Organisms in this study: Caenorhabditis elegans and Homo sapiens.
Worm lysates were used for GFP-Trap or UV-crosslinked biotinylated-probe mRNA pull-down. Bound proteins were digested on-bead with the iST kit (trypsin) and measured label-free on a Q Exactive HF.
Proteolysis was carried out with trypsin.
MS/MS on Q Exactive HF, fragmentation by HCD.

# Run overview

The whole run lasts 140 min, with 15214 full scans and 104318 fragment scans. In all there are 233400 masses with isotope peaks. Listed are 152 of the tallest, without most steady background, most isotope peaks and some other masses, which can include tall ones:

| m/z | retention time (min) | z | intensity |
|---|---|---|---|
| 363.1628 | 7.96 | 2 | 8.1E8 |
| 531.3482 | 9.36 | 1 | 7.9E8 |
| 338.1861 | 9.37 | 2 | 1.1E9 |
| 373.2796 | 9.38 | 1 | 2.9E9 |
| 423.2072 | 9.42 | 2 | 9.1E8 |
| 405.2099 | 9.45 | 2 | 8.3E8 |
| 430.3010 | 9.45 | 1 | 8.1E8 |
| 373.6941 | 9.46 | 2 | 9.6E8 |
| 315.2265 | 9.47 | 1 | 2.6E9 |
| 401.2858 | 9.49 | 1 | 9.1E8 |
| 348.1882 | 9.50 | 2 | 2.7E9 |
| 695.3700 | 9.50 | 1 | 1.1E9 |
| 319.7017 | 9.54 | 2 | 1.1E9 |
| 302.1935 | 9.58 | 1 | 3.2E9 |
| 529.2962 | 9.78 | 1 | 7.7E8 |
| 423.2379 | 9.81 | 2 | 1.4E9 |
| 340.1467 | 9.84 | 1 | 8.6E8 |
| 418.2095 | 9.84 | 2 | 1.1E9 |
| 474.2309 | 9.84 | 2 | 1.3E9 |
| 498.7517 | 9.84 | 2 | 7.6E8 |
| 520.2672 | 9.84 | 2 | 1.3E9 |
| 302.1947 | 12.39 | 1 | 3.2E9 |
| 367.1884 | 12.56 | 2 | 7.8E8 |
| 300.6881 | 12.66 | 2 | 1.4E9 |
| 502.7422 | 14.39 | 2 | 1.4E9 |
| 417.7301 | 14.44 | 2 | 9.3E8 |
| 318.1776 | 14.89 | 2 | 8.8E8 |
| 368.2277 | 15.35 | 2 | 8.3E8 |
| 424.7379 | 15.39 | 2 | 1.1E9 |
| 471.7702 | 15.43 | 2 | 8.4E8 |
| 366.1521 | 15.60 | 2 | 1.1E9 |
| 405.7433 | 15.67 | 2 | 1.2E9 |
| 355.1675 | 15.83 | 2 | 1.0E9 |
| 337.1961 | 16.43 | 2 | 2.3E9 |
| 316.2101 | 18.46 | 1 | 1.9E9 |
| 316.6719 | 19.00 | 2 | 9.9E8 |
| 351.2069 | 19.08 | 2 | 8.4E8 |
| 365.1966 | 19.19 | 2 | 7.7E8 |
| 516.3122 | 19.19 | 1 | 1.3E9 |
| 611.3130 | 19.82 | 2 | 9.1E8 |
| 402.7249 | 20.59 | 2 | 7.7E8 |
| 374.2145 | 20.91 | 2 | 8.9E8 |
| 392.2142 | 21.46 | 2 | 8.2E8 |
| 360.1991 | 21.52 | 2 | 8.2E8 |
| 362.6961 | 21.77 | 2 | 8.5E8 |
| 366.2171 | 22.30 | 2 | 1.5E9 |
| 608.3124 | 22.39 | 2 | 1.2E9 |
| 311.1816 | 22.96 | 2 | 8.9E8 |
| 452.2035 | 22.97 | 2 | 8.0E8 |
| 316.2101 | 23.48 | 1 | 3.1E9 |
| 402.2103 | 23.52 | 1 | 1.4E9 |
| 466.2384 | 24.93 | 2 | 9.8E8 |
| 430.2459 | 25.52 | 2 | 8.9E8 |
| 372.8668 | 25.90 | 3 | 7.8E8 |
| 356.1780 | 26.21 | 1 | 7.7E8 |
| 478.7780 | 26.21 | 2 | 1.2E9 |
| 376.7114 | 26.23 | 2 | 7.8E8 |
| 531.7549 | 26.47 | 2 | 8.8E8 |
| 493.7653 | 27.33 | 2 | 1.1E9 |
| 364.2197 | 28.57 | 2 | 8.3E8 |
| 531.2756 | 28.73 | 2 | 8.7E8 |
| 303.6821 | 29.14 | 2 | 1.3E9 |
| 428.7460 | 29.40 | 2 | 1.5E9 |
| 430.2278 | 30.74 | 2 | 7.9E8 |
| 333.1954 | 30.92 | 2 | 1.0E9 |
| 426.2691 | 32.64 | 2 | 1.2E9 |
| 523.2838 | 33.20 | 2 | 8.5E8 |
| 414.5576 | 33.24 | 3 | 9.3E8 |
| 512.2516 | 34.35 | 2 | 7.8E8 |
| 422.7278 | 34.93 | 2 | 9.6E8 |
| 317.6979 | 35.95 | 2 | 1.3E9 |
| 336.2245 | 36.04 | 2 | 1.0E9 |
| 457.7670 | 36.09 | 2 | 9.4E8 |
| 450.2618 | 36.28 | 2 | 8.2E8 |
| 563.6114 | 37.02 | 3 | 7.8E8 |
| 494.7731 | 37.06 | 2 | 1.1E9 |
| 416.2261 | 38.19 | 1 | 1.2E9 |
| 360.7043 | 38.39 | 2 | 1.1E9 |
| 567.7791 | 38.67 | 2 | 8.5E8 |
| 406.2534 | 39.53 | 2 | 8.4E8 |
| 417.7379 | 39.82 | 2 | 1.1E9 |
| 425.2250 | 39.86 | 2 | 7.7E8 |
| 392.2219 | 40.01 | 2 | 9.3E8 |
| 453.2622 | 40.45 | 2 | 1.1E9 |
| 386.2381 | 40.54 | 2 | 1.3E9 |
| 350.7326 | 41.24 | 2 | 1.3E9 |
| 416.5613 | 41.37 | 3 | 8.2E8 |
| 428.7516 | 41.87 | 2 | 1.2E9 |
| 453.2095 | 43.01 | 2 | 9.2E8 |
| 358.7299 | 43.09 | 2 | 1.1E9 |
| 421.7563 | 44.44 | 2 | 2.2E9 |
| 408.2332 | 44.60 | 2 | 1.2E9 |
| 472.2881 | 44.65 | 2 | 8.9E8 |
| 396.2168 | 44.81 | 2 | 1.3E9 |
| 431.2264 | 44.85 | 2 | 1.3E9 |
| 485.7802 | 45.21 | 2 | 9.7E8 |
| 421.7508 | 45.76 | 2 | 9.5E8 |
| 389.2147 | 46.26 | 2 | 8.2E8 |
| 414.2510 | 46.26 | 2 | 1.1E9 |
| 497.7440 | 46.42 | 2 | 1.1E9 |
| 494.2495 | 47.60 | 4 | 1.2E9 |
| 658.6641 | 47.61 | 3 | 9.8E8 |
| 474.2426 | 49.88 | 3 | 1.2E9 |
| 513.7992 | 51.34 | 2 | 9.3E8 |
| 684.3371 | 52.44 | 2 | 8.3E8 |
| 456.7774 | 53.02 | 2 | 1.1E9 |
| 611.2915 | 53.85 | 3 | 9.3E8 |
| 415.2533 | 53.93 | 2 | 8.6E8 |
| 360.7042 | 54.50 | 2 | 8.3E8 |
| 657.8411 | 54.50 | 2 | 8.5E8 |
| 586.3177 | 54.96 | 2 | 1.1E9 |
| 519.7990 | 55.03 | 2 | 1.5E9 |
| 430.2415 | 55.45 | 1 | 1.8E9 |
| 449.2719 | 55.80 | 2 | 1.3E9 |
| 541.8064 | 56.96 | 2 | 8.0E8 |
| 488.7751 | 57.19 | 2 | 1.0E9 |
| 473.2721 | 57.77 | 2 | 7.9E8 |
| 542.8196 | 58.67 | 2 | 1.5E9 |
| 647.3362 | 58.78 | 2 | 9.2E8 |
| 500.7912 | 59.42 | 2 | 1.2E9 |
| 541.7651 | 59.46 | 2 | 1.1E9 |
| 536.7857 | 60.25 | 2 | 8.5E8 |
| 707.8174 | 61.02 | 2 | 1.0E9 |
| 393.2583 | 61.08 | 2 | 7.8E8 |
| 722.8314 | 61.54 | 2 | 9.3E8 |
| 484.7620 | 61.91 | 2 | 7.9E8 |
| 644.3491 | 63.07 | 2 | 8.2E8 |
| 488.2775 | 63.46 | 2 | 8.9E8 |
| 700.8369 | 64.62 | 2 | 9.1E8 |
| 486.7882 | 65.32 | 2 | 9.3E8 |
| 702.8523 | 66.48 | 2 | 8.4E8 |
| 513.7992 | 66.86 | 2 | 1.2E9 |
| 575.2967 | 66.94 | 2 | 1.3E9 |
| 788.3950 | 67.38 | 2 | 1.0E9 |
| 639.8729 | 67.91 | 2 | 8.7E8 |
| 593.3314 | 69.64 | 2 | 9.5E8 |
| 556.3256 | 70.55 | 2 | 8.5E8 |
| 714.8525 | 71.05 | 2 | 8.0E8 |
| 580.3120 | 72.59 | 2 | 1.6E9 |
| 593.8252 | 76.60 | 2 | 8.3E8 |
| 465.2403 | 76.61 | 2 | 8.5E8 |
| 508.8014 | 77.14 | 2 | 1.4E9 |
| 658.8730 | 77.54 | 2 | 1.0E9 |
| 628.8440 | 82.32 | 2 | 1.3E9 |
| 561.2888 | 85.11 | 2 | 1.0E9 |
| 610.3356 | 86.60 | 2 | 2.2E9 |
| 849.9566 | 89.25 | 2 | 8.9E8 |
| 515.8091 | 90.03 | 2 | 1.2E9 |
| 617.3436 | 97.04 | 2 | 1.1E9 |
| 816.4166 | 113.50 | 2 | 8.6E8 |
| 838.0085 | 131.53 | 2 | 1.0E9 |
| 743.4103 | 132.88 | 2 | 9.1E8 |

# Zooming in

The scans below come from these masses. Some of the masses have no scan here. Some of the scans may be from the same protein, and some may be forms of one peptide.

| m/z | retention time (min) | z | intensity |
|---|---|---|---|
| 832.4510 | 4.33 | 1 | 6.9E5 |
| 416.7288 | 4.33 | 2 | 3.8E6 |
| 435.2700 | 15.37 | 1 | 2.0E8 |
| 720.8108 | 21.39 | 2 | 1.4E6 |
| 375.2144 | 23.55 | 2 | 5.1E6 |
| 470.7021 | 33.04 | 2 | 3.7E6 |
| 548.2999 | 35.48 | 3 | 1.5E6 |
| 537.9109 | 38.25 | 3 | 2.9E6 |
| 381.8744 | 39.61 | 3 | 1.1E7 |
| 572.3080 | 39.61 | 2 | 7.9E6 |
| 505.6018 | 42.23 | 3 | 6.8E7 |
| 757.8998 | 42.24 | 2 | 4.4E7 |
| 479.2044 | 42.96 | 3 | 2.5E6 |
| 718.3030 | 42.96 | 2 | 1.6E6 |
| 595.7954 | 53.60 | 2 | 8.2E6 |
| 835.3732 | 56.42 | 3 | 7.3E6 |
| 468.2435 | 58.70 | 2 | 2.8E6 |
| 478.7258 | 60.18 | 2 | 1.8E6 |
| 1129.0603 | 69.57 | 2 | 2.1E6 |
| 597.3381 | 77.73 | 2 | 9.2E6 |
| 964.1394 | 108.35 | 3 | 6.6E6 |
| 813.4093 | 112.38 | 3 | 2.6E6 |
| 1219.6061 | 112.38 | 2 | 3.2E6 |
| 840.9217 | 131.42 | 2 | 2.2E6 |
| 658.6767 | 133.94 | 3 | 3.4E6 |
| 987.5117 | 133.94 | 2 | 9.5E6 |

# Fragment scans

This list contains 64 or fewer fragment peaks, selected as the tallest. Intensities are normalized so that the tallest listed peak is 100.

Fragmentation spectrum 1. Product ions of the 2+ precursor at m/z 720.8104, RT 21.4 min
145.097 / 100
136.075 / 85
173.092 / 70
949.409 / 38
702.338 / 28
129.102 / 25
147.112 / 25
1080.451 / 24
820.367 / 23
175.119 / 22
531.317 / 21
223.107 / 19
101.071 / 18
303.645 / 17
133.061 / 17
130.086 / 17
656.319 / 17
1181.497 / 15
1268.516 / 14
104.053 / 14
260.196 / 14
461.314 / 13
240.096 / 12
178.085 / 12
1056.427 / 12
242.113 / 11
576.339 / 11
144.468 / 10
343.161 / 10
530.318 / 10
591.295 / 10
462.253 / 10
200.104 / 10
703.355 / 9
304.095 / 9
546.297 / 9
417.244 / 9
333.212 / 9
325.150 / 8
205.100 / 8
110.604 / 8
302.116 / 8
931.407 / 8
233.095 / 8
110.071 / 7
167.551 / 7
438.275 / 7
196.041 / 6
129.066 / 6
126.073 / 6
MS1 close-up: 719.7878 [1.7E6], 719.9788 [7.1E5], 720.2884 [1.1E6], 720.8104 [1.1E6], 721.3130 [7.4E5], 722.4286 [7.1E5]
Assignments: 145.097 = a2, 173.092 = b2, 949.409 = y8, 129.102 = y1-H2O, 147.112 = y1, 1080.451 = y9, 820.367 = y7, 130.086 = y1-NH3, 1181.497 = y10, 1268.516 = y11, 104.053 = M immonium, 242.113 = b3-H2O, 343.161 = b4-H2O, 591.295 = y5, 462.253 = y4, 333.212 = y3, 205.100 = int TM-CO, 931.407 = y8-H2O, 233.095 = int TM
Possible sequences:
* TASTMENDEESVK (very high, 99%)
From: Solute carrier family 25 member 36 (SLC25A36, Q96CQ1, Homo sapiens)

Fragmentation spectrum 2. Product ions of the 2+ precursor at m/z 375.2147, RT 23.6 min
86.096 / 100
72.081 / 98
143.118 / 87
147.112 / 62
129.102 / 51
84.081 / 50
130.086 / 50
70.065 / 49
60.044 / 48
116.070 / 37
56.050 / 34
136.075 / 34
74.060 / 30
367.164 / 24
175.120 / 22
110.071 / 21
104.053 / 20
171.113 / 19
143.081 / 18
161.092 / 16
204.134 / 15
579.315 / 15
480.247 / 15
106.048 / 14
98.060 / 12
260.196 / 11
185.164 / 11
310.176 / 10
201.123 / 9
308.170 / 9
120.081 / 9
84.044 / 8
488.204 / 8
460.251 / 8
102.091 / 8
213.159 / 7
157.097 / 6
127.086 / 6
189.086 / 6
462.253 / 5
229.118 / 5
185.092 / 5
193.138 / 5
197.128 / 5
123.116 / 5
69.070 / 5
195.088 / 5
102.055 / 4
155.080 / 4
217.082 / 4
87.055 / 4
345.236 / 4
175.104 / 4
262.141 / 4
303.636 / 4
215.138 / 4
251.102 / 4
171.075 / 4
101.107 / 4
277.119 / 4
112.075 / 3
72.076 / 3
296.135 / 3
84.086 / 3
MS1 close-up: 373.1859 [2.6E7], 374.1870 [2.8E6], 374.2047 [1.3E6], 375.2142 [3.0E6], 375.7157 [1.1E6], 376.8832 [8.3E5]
Assignments: none
Possible sequences: no reliable match

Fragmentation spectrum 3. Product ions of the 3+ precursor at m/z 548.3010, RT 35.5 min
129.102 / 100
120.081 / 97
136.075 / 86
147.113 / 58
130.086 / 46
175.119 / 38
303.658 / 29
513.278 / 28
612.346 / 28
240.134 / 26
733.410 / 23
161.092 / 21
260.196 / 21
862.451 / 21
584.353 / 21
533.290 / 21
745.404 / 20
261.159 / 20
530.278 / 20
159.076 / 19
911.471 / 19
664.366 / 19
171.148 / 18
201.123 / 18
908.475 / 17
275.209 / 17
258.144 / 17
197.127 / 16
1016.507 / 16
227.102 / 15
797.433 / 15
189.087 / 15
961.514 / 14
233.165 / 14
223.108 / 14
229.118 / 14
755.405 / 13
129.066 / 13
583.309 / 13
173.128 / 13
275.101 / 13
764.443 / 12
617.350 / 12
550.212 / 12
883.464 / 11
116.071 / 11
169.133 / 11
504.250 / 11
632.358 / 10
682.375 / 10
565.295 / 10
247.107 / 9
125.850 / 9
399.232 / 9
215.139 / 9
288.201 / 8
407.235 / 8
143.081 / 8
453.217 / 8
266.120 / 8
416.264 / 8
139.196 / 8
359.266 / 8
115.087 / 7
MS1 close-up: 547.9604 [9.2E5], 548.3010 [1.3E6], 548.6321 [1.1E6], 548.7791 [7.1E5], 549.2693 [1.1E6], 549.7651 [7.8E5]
Assignments: 129.102 = y1-H2O, 147.113 = y1, 130.086 = y1-NH3, 240.134 = b2-H2O, 733.410 = y6, 862.451 = y7, 533.290 = y4, 664.366 = b6-H2O, 275.209 = y2, 258.144 = b2, 961.514 = y8, 583.309 = b5, 632.358 = y5, 682.375 = b6, 565.295 = b5-H2O
Possible sequences:
* EKEPVVVETVEEKK (very high, 99%)
From: Large ribosomal subunit protein mL50 (MRPL50, Q8N5N7, Homo sapiens)

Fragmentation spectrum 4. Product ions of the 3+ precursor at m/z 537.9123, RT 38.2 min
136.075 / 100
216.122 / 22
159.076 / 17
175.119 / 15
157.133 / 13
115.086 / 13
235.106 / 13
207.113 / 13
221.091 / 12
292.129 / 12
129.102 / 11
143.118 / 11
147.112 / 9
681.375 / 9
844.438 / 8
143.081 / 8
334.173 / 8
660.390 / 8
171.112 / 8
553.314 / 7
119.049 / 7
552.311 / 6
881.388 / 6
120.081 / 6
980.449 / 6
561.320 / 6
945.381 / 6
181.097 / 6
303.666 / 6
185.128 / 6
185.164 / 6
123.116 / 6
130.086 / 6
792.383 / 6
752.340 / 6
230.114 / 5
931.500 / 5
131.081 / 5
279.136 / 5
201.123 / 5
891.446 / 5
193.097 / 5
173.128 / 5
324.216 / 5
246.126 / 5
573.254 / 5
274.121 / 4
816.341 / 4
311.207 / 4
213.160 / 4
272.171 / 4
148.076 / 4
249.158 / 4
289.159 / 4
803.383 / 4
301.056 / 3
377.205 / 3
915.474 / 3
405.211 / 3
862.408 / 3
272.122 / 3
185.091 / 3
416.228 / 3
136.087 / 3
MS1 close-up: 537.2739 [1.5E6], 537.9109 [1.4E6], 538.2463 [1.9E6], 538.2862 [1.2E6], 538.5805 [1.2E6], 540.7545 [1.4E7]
Assignments: 136.075 = Y immonium, 175.119 = y1, 221.091 = b2, 334.173 = b3, 881.388 = y7-CH4SO, 980.449 = y8-CH4SO, 945.381 = y7, 752.340 = y6-CH4SO, 193.097 = a2, 573.254 = y4, 816.341 = y6, 289.159 = y2, 405.211 = int GIYA
Possible sequences:
* YGIYAVENEHM[Oxidation]NR (very high, 99%)
From: Vesicle transport through interaction with t-SNAREs homolog 1B (VTI1B, Q9UEU0, Homo sapiens)

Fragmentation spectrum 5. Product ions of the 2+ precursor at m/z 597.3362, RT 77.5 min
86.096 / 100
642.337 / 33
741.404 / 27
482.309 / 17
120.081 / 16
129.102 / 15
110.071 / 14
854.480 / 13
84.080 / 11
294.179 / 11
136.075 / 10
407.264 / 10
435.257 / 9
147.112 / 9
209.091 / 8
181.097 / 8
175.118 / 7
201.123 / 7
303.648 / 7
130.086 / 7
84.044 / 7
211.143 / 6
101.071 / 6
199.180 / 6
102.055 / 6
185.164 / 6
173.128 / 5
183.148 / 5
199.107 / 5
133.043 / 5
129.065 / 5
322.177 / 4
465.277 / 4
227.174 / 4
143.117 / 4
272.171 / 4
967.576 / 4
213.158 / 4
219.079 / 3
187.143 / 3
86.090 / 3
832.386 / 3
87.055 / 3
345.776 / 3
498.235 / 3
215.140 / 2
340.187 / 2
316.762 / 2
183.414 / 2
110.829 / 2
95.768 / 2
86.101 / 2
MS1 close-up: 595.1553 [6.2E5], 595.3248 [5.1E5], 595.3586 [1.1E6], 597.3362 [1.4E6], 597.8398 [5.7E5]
Assignments: 86.096 = L/I immonium, 642.337 = y5, 741.404 = y6, 482.309 = y4, 854.480 = y7, 435.257 = b4-H2O, 209.091 = b2-H2O, 175.118 = y1, 84.044 = E-H2O immonium, 211.143 = int PI, 199.180 = int IL-CO, 102.055 = a1, 185.164 = int LV-CO, 183.148 = int PI-CO, 199.107 = a2, 133.043 = C(cam) immonium, 322.177 = b3-H2O, 465.277 = y4-NH3, 227.174 = int IL, 967.576 = y8, 213.158 = int LV, 340.187 = b3
Possible sequences:
* EPILVC[Carbamidomethyl]PPLR (very high, 99%)
From: Large ribosomal subunit protein mL50 (MRPL50, Q8N5N7, Homo sapiens)

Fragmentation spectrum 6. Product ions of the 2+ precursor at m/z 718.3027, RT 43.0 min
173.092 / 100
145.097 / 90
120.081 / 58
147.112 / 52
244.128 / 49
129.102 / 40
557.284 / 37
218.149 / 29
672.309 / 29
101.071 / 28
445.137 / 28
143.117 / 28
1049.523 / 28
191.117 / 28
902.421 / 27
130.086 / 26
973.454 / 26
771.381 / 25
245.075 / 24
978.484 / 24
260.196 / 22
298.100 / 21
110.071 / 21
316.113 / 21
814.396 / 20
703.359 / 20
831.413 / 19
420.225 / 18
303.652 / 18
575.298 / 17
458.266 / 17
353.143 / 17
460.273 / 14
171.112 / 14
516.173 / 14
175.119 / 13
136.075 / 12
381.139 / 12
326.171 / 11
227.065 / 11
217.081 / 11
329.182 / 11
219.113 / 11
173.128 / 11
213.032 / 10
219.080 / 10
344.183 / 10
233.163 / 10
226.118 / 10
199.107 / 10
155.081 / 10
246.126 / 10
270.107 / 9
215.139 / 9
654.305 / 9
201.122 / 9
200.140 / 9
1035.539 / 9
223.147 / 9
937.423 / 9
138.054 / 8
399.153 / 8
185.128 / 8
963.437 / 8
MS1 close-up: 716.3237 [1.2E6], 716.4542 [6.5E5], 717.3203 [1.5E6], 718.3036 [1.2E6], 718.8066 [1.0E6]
Assignments: 147.112 = y1, 129.102 = y1-H2O, 557.284 = y4, 672.309 = y5, 445.137 = b4-H2O, 902.421 = y7, 130.086 = y1-NH3, 973.454 = y8, 771.381 = y6, 245.075 = b2, 260.196 = y2, 298.100 = b3-H2O, 110.071 = H immonium, 316.113 = b3, 420.225 = y3, 516.173 = b5-H2O, 227.065 = b2-H2O, 217.081 = a2, 654.305 = y5-H2O
Possible sequences:
* EDAM[Oxidation]AMVDHC[Carbamidomethyl]LK (very high, 99%)
From: Matrin-3 (MATR3, P43243, Homo sapiens)

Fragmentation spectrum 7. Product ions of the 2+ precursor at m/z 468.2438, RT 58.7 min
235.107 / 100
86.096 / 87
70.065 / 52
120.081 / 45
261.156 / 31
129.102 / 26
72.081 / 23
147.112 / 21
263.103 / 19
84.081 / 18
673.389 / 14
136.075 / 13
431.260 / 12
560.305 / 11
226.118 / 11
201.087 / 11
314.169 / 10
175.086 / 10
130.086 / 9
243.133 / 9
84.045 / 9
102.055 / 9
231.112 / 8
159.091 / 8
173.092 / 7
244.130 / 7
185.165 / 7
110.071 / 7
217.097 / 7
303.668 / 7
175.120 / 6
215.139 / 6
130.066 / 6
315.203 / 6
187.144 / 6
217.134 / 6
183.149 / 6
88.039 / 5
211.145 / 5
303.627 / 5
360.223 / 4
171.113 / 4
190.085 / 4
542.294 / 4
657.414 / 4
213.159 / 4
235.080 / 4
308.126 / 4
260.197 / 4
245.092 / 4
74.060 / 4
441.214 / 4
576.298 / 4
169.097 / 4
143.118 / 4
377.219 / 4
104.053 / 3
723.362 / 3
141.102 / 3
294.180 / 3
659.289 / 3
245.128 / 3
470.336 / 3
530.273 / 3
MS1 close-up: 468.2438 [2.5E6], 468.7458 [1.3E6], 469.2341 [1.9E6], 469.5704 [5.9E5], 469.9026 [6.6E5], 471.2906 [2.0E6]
Assignments: 235.107 = a2, 86.096 = L/I immonium, 120.081 = F immonium, 261.156 = y2, 129.102 = y1-H2O, 72.081 = V immonium, 147.112 = y1, 263.103 = b2, 84.081 = K-NH3 immonium, 673.389 = y6, 431.260 = y4, 560.305 = y5, 201.087 = int EA, 314.169 = int LEA, 130.086 = y1-NH3, 243.133 = int LE, 84.045 = E-H2O immonium, 102.055 = E immonium, 173.092 = int EA-CO, 244.130 = y2-NH3, 215.139 = int LE-CO, 88.039 = a1, 360.223 = y3, 171.113 = int AV, 542.294 = y5-H2O, 245.092 = b2-H2O, 143.118 = int AV-CO
Possible sequences:
* DFLEAVNK (very high, 99%)
From: 26S proteasome regulatory subunit 7 (PSMC2, P35998, Homo sapiens)

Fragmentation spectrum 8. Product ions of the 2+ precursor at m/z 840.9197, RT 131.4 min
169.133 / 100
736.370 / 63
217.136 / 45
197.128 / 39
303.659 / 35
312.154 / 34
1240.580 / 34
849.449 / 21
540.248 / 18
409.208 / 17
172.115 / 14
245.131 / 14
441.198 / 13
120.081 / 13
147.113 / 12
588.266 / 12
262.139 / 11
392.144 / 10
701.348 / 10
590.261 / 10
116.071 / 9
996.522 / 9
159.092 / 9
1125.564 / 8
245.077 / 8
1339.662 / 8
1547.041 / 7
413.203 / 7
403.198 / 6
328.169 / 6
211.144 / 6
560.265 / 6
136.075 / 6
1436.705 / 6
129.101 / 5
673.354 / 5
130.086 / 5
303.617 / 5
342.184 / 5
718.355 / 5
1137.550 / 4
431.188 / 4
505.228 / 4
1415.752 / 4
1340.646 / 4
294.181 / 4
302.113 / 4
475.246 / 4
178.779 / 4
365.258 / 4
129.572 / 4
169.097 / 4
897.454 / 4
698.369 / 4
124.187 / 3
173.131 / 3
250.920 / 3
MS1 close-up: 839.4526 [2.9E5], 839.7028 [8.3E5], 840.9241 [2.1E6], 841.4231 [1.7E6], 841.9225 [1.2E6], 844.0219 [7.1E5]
Assignments: 169.133 = int PV-CO, 736.370 = y6, 217.136 = a2, 197.128 = int PV, 312.154 = int PVD, 1240.580 = y10, 849.449 = y7, 540.248 = y4, 409.208 = y3, 245.131 = b2, 441.198 = int PVDE, 120.081 = F immonium, 147.113 = y1, 588.266 = int PVDEF, 262.139 = y2, 392.144 = int DEF, 701.348 = int PVDEFL, 590.261 = int PVMFD, 996.522 = y8, 1125.564 = y9, 245.077 = int DE, 1339.662 = y11, 328.169 = int PVM, 211.144 = int LP, 1436.705 = y12, 129.101 = y1-H2O, 130.086 = y1-NH3, 342.184 = b3, 718.355 = y6-H2O, 505.228 = int DEFL
Possible sequences:
* MLPVDEFLPVMFDK (very high, 99%)
From: Procollagen galactosyltransferase 1 (COLGALT1, Q8NBJ5, Homo sapiens)

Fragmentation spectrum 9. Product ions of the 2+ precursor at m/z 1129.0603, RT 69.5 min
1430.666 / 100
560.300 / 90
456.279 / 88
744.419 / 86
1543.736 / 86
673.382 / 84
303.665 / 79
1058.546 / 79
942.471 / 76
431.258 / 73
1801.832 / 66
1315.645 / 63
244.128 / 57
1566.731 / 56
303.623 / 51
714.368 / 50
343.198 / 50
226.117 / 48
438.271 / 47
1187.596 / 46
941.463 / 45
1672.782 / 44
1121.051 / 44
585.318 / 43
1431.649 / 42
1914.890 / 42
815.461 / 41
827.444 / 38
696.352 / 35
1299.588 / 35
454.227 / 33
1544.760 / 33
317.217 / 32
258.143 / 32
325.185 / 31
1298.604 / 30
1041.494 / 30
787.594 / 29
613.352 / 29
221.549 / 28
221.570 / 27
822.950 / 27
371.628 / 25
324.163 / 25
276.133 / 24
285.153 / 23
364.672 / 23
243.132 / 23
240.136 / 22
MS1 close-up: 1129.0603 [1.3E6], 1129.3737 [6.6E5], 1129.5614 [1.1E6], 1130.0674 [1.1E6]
Assignments: 1430.666 = y13, 560.300 = y5, 456.279 = b4, 744.419 = y7, 1543.736 = y14, 673.382 = y6, 1058.546 = y10, 942.471 = b8, 431.258 = y4, 1801.832 = y16, 1315.645 = y12, 244.128 = int DK, 1566.731 = b14-H2O, 714.368 = b6, 343.198 = b3, 438.271 = b4-H2O, 1187.596 = y11, 1672.782 = y15, 585.318 = b5, 1914.890 = y17, 815.461 = y8, 827.444 = b7, 696.352 = b6-H2O, 317.217 = y3, 325.185 = b3-H2O, 1298.604 = y12-NH3, 1041.494 = y10-NH3, 285.153 = int NGI, 243.132 = int IE
Possible sequences:
* VDKIEELDQENEAALENGIK (very high, 99%)
From: Matrin-3 (MATR3, P43243, Homo sapiens)

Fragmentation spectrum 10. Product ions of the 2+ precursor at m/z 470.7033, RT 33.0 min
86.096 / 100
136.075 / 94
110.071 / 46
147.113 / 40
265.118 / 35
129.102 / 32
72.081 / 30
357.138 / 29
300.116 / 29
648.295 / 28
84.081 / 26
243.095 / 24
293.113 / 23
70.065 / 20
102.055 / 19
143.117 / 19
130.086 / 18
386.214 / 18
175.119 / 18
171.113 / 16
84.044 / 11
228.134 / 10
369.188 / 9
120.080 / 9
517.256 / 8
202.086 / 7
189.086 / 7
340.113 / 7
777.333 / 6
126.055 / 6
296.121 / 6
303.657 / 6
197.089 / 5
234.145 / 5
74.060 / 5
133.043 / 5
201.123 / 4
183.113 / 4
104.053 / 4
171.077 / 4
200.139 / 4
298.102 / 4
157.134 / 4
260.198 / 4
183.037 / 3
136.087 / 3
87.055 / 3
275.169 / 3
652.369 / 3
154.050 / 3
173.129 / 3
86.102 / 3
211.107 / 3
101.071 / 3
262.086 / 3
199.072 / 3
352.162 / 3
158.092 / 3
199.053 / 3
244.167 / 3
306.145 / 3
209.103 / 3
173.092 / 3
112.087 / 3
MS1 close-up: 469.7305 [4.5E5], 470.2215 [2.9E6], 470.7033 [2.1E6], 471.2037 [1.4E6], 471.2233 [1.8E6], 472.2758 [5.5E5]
Assignments: 136.075 = Y immonium, 265.118 = a2, 648.295 = y5, 293.113 = b2, 70.065 = P immonium, 102.055 = E immonium, 386.214 = y3, 175.119 = y1, 84.044 = E-H2O immonium, 369.188 = y3-NH3, 517.256 = y4, 777.333 = y6, 104.053 = M immonium, 87.055 = N immonium, 158.092 = y1-NH3, 112.087 = R-NH3 immonium
Possible sequences:
* YEMMPNR (very high, 99%)
From: NF-kappa-B-repressing factor (NKRF, O15226, Homo sapiens)

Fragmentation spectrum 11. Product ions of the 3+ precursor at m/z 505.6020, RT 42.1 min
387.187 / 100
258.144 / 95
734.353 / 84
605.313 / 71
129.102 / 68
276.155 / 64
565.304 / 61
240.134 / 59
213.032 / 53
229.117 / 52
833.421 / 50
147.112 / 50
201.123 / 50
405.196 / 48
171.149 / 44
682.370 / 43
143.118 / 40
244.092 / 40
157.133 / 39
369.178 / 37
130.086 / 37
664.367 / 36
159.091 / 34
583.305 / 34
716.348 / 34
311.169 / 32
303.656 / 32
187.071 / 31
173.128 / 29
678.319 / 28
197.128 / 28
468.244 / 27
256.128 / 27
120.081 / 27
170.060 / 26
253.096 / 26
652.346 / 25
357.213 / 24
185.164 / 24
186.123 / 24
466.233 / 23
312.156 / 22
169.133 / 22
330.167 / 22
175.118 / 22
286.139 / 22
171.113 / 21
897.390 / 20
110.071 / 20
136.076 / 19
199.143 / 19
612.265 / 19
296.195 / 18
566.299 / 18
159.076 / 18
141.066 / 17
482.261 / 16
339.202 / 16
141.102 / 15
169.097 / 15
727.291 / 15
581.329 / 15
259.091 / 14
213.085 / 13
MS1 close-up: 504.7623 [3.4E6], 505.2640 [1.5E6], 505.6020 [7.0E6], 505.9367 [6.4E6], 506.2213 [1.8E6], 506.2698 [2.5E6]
Against scan 3, this peptide measures about 128.10 Da lighter. The peaks in common include that scan's b2, b5, b6 and y1. Moved by the same mass: scan 3's y4 to 405.196 (y3 here), y6 to 605.313 (y5 here), y7 to 734.353 (y6 here), y8 to 833.421 (y7 here).
Assignments: 387.187 = b3, 258.144 = b2, 734.353 = y6, 605.313 = y5, 129.102 = y1-H2O, 276.155 = y2, 240.134 = b2-H2O, 229.117 = int VE, 833.421 = y7, 147.112 = y1, 201.123 = int TV, 405.196 = y3, 171.149 = int VV-CO, 682.370 = b6, 369.178 = b3-H2O, 130.086 = y1-NH3, 664.367 = b6-H2O, 583.305 = b5, 716.348 = y6-H2O, 173.128 = int TV-CO, 197.128 = int PV, 169.133 = int PV-CO, 199.143 = int VV, 296.195 = int PVV, 259.091 = int EE
Possible sequences:
* EKEPVVVETVEEK (very high, 99%)
From: Large ribosomal subunit protein mL50 (MRPL50, Q8N5N7, Homo sapiens)

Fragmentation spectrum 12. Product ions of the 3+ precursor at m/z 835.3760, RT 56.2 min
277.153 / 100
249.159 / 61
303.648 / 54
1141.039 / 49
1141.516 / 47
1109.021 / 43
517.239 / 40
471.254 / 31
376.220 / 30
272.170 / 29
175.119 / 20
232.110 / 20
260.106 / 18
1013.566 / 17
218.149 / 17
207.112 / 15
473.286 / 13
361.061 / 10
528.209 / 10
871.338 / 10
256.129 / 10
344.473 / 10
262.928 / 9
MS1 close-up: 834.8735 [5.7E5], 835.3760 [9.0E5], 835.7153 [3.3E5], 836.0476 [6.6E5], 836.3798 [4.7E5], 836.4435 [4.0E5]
Assignments: none
Possible sequences: none found

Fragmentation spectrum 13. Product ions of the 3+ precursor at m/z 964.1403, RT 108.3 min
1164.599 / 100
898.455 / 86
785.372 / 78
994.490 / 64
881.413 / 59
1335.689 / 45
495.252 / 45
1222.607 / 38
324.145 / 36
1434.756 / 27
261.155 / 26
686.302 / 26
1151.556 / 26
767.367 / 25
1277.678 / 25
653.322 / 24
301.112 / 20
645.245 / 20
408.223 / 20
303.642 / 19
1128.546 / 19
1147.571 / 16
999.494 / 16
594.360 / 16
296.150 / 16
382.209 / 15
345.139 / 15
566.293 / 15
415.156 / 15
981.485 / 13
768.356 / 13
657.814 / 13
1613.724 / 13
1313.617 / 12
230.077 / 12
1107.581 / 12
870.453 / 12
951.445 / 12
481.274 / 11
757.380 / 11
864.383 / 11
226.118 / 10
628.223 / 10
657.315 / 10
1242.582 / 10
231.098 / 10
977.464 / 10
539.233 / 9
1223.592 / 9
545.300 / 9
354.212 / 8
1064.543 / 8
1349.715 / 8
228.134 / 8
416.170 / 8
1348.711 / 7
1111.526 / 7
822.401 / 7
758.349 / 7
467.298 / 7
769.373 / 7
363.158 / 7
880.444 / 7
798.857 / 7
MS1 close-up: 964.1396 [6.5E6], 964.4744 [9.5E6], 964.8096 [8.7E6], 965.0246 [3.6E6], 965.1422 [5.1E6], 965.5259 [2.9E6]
Assignments: 1164.599 = y11, 898.455 = b7, 785.372 = b6, 994.490 = y9, 881.413 = y8, 495.252 = y4, 324.145 = b2, 261.155 = y2, 686.302 = b5, 767.367 = y7, 1277.678 = y12, 653.322 = y6, 301.112 = int AND, 408.223 = y3, 1128.546 = b9, 1147.571 = y11-NH3, 999.494 = b8, 296.150 = a2, 345.139 = int TEN, 566.293 = y5, 415.156 = int NAND, 981.485 = b8-H2O, 768.356 = b6-NH3, 657.814 = b11(2+) iso1, 1613.724 = b14, 1313.617 = b11, 230.077 = int ND, 1107.581 = y10, 870.453 = a7, 757.380 = a6, 864.383 = y8-NH3, 657.315 = b11(2+), 1242.582 = b10, 231.098 = int TE, 977.464 = y9-NH3, 539.233 = b4, 1349.715 = y13 iso1, 228.134 = int LN, 1348.711 = y13, 1111.526 = b9-NH3, 880.444 = b7-H2O, 798.857 = b14-NH3(2+)
Possible sequences:
* HWTNFVITENANDAIGILNNSASFNK (very high, 99%)
From: NF-kappa-B-repressing factor (NKRF, O15226, Homo sapiens)
Probable co-eluting peptide: LPNGLVIASLENYSPVSR/2 at m/z 965.02, with 382.209 = b4, 545.300 = y5, 594.360 = b6, 951.445 = y8, 1222.607 = y11, 1335.689 = y12, 1434.756 = y13

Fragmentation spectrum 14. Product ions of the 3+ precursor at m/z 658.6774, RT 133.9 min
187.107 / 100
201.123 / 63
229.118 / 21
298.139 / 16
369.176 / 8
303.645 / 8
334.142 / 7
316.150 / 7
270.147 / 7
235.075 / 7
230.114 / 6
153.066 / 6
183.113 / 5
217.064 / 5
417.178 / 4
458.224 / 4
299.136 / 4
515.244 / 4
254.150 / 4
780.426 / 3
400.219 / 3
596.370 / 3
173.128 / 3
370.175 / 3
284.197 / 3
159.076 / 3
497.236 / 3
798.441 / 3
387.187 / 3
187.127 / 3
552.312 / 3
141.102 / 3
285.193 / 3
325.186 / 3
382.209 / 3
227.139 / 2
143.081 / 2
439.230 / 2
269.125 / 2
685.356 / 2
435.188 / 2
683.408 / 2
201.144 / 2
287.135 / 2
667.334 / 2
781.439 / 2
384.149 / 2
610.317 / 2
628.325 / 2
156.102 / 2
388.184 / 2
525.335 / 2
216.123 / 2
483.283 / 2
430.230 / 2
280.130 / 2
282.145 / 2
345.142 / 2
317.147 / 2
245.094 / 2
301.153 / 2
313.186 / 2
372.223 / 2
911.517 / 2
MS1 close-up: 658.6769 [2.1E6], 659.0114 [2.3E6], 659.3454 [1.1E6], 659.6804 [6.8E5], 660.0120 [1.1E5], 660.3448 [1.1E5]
Assignments: 187.107 = y2, 201.123 = a2, 229.118 = b2, 298.139 = b3-H2O, 369.176 = b4-H2O, 334.142 = y3, 316.150 = b3, 270.147 = y3-CH4SO, 235.075 = int SM[Oxidation], 230.114 = int TQ, 217.064 = int SM[Oxidation]-H2O, 458.224 = b5, 299.136 = int TQS-H2O, 515.244 = b6, 780.426 = b9-H2O, 284.197 = int IGL, 159.076 = int SA, 497.236 = b6-H2O, 798.441 = b9, 387.187 = b4, 143.081 = int AA, 685.356 = b8, 435.188 = int SLSM[Oxidation], 287.135 = int SAAG, 667.334 = b8-H2O, 610.317 = b7-H2O, 628.325 = b7, 388.184 = int ATQS, 430.230 = a5, 317.147 = int TQS, 245.094 = int M[Oxidation]P, 313.186 = int AAGI, 911.517 = b10
Possible sequences:
* DLSAAGIGLLAAATQSLSM[Oxidation]PA (very high, 99%)
From: Matrin-3 (MATR3, P43243, Homo sapiens)

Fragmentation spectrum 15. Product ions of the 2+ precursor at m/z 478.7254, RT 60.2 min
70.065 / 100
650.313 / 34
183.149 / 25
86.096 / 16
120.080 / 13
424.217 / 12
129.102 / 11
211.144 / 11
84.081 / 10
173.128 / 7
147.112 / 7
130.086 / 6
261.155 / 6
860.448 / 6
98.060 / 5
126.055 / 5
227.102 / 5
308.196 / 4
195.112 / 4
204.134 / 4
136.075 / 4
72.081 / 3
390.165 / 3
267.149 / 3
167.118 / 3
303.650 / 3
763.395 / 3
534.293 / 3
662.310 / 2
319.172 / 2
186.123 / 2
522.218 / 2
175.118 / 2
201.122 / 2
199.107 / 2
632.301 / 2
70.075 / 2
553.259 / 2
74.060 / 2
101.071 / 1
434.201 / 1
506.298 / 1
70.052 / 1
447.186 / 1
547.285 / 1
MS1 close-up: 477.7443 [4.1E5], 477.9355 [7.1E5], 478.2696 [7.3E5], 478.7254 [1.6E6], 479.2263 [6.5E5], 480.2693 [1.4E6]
Assignments: 86.096 = L/I immonium, 120.080 = F immonium, 267.149 = a2, 662.310 = y6, 319.172 = y3, 175.118 = y1, 434.201 = y4, 547.285 = y5
Possible sequences:
* FFDIDSGR (high, 90%)
From: Plasma membrane calcium-transporting ATPase 1 (ATP2B1, P20020, Homo sapiens) (or a close relative)

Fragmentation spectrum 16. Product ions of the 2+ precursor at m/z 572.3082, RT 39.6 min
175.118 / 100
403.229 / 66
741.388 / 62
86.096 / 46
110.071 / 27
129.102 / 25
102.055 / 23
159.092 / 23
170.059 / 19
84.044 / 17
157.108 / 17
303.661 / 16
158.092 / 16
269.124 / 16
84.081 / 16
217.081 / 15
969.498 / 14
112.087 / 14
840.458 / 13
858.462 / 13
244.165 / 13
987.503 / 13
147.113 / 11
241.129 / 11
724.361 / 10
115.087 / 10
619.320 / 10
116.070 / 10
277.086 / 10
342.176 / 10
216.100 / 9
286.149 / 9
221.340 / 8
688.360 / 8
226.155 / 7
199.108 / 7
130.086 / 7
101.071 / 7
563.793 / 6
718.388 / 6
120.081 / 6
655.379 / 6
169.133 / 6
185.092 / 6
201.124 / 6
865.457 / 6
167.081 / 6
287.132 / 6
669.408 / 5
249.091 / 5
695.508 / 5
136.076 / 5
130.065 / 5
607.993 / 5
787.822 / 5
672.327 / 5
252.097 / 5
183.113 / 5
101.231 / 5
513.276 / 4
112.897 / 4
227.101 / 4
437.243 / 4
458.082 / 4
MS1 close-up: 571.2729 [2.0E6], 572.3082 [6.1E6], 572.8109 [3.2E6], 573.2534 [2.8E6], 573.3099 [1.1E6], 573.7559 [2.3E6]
Assignments: 175.118 = y1, 403.229 = y3, 741.388 = b7, 86.096 = L/I immonium, 102.055 = E immonium, 84.044 = E-H2O immonium, 157.108 = y1-H2O, 158.092 = y1-NH3, 269.124 = b2-NH3, 969.498 = b9, 112.087 = R-NH3 immonium, 840.458 = b8, 858.462 = y8, 987.503 = y9, 724.361 = b7-NH3, 286.149 = b2, 688.360 = y6, 563.793 = precursor-NH3(2+), 287.132 = y2-NH3, 513.276 = b5
Possible sequences:
* REGLGLDVER (very high, 99%)
From: NF-kappa-B-repressing factor (NKRF, O15226, Homo sapiens)

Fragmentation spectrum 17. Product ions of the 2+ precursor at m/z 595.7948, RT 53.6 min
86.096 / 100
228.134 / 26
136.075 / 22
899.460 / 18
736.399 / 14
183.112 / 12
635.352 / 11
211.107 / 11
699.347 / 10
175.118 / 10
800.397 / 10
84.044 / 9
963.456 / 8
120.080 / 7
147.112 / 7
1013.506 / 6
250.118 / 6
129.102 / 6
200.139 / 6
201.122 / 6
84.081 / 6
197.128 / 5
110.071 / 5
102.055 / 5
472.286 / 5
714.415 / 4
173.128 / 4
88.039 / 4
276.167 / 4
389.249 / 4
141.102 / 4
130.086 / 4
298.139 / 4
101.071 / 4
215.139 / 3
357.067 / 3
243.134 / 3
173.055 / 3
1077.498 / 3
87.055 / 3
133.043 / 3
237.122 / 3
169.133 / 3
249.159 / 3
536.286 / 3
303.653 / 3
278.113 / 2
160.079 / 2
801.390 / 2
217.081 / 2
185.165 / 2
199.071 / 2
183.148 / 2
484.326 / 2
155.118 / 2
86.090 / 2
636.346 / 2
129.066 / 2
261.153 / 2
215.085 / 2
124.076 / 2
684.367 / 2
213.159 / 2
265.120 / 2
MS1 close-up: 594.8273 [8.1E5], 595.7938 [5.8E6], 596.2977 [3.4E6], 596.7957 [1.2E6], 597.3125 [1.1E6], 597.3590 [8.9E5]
Assignments: 86.096 = L/I immonium, 228.134 = b2, 136.075 = Y immonium, 899.460 = y7-CH4SO, 736.399 = y6-CH4SO, 635.352 = y5-CH4SO, 211.107 = b2-NH3, 699.347 = y5, 175.118 = y1, 800.397 = y6, 963.456 = y7, 1013.506 = y8-CH4SO, 250.118 = int NY-CO, 200.139 = a2, 197.128 = int LT-H2O, 472.286 = y4-CH4SO, 276.167 = y2, 389.249 = y3, 215.139 = int LT, 1077.498 = y8, 87.055 = N immonium, 237.122 = int YT-CO, 536.286 = y4, 278.113 = int NY, 265.120 = int YT
Possible sequences:
* INYTYM[Oxidation]LTR (very high, 99%)
From: NF-kappa-B-repressing factor (NKRF, O15226, Homo sapiens)

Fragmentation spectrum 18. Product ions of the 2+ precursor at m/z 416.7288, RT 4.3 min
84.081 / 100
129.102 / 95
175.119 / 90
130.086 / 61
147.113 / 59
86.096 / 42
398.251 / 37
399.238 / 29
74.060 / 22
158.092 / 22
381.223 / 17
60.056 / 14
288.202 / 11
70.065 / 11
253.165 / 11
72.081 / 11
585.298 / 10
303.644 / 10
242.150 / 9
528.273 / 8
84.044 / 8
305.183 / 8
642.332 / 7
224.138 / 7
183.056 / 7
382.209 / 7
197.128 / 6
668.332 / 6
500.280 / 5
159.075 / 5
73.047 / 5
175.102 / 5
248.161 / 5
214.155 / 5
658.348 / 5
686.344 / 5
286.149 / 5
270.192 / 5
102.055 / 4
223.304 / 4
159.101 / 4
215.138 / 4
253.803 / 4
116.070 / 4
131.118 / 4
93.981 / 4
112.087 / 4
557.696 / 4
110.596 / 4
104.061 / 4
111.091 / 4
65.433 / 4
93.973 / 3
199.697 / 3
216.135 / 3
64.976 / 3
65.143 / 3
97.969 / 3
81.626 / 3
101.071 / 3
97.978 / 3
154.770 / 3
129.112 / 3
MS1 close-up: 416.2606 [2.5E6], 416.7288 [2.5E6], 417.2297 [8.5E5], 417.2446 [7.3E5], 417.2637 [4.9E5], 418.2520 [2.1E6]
Assignments: 84.081 = K-NH3 immonium, 129.102 = y1-H2O, 130.086 = y1-NH3, 147.113 = y1, 86.096 = L/I immonium, 399.238 = b3, 74.060 = T immonium, 381.223 = b3-H2O, 253.165 = b2-NH3, 585.298 = b5, 528.273 = b4, 84.044 = E-H2O immonium, 305.183 = y3, 382.209 = b3-NH3, 668.332 = b6-H2O, 500.280 = a4, 248.161 = y2, 658.348 = a6, 686.344 = b6, 270.192 = b2, 102.055 = E immonium, 112.087 = R-NH3 immonium, 129.112 = R immonium
Possible sequences:
* LREEGTK (high, 95%)
From: Solute carrier family 25 member 36 (SLC25A36, Q96CQ1, Homo sapiens) (or a close relative)

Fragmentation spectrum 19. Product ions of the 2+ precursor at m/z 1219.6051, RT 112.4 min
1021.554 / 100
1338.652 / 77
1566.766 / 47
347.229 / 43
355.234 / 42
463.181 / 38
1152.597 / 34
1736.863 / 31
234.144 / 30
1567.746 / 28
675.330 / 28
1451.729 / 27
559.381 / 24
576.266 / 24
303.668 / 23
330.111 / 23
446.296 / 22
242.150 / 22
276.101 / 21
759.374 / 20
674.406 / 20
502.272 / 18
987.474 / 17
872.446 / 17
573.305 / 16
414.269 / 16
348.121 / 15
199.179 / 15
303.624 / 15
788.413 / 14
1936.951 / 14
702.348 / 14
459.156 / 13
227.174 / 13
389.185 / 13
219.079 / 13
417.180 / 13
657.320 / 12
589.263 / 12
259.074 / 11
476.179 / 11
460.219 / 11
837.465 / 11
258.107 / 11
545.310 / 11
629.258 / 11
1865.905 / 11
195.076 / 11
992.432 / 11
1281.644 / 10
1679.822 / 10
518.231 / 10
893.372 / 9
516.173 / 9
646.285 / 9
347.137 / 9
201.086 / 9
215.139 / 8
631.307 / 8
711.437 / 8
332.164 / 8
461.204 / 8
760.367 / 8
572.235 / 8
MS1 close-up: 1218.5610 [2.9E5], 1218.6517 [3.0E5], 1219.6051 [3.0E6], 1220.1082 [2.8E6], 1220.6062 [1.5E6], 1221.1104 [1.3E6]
Assignments: 1021.554 = y9, 1338.652 = y12, 1566.766 = y14, 347.229 = y3, 355.234 = b3, 463.181 = int PSYD, 1152.597 = y10, 1736.863 = y16, 234.144 = y2, 675.330 = int PSYDLV, 1451.729 = y13, 559.381 = y5, 576.266 = int PSYDL, 330.111 = int M[Oxidation]AE-H2O, 446.296 = y4, 242.150 = int LQ, 276.101 = int QM[Oxidation], 759.374 = b7, 674.406 = y6, 502.272 = b4, 987.474 = b9, 872.446 = b8, 573.305 = b5, 348.121 = int M[Oxidation]AE, 199.179 = a2, 1936.951 = y18, 702.348 = b6, 227.174 = b2, 389.185 = int LQM[Oxidation], 219.079 = int M[Oxidation]A, 476.179 = int QM[Oxidation]AE, 460.219 = int LQM[Oxidation]A, 837.465 = y7, 258.107 = int AEG, 545.310 = a5, 1865.905 = y17, 1281.644 = y11, 347.137 = int QM[Oxidation]A, 201.086 = int AE
Possible sequences:
* ILQM[Oxidation]AEGIDIGEMPSYDLVLSK (very high, 99%)
From: NF-kappa-B-repressing factor (NKRF, O15226, Homo sapiens)

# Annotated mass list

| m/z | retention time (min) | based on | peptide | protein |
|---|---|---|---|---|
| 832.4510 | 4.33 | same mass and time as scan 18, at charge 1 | LREEGTK | SLC25A36 (or a close relative) |
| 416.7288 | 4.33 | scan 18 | LREEGTK | SLC25A36 (or a close relative) |
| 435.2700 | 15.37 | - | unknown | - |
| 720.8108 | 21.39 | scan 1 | TASTMENDEESVK | SLC25A36 |
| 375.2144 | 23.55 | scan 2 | unknown | - |
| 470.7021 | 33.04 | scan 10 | YEMMPNR | NKRF |
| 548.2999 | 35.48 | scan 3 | EKEPVVVETVEEKK | MRPL50 |
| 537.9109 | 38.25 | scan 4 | YGIYAVENEHM[Oxidation]NR | VTI1B |
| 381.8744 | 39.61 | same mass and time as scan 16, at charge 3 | REGLGLDVER | NKRF |
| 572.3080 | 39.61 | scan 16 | REGLGLDVER | NKRF |
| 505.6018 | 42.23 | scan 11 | EKEPVVVETVEEK | MRPL50 |
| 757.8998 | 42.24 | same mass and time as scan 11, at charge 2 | EKEPVVVETVEEK | MRPL50 |
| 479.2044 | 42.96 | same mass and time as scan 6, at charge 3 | EDAM[Oxidation]AMVDHC[Carbamidomethyl]LK | MATR3 |
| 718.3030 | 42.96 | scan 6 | EDAM[Oxidation]AMVDHC[Carbamidomethyl]LK | MATR3 |
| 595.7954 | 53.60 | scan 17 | INYTYM[Oxidation]LTR | NKRF |
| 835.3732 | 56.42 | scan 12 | unknown | - |
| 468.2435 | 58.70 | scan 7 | DFLEAVNK | PSMC2 |
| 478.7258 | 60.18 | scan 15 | FFDIDSGR | ATP2B1 (or a close relative) |
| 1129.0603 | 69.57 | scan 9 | VDKIEELDQENEAALENGIK | MATR3 |
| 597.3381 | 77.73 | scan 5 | EPILVC[Carbamidomethyl]PPLR | MRPL50 |
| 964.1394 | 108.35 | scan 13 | HWTNFVITENANDAIGILNNSASFNK | NKRF |
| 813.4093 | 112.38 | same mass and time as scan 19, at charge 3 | ILQM[Oxidation]AEGIDIGEMPSYDLVLSK | NKRF |
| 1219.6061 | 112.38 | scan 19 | ILQM[Oxidation]AEGIDIGEMPSYDLVLSK | NKRF |
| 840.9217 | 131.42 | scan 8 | MLPVDEFLPVMFDK | COLGALT1 |
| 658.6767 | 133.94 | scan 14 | DLSAAGIGLLAAATQSLSM[Oxidation]PA | MATR3 |
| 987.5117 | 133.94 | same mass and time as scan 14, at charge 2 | DLSAAGIGLLAAATQSLSM[Oxidation]PA | MATR3 |

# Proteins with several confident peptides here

- Scans 1 and 18: 2 peptides of Solute carrier family 25 member 36 (SLC25A36, Q96CQ1, Homo sapiens). These scans cover residues 209-221 and 254-260 of its 311 residues. 1 of the peptides could also come from a close relative.
- Scans 3, 5 and 11: 3 peptides of Large ribosomal subunit protein mL50 (MRPL50, Q8N5N7, Homo sapiens). These scans cover residues 33-56 of its 158 residues.
- Scans 6, 9 and 14: 3 peptides of Matrin-3 (MATR3, P43243, Homo sapiens). These scans cover residues 20-40, 543-554 and 717-736 of its 847 residues.
- Scans 10, 13, 16, 17 and 19: 5 peptides of NF-kappa-B-repressing factor (NKRF, O15226, Homo sapiens). These scans cover residues 4-25, 197-205, 336-361, 368-374 and 588-597 of its 690 residues.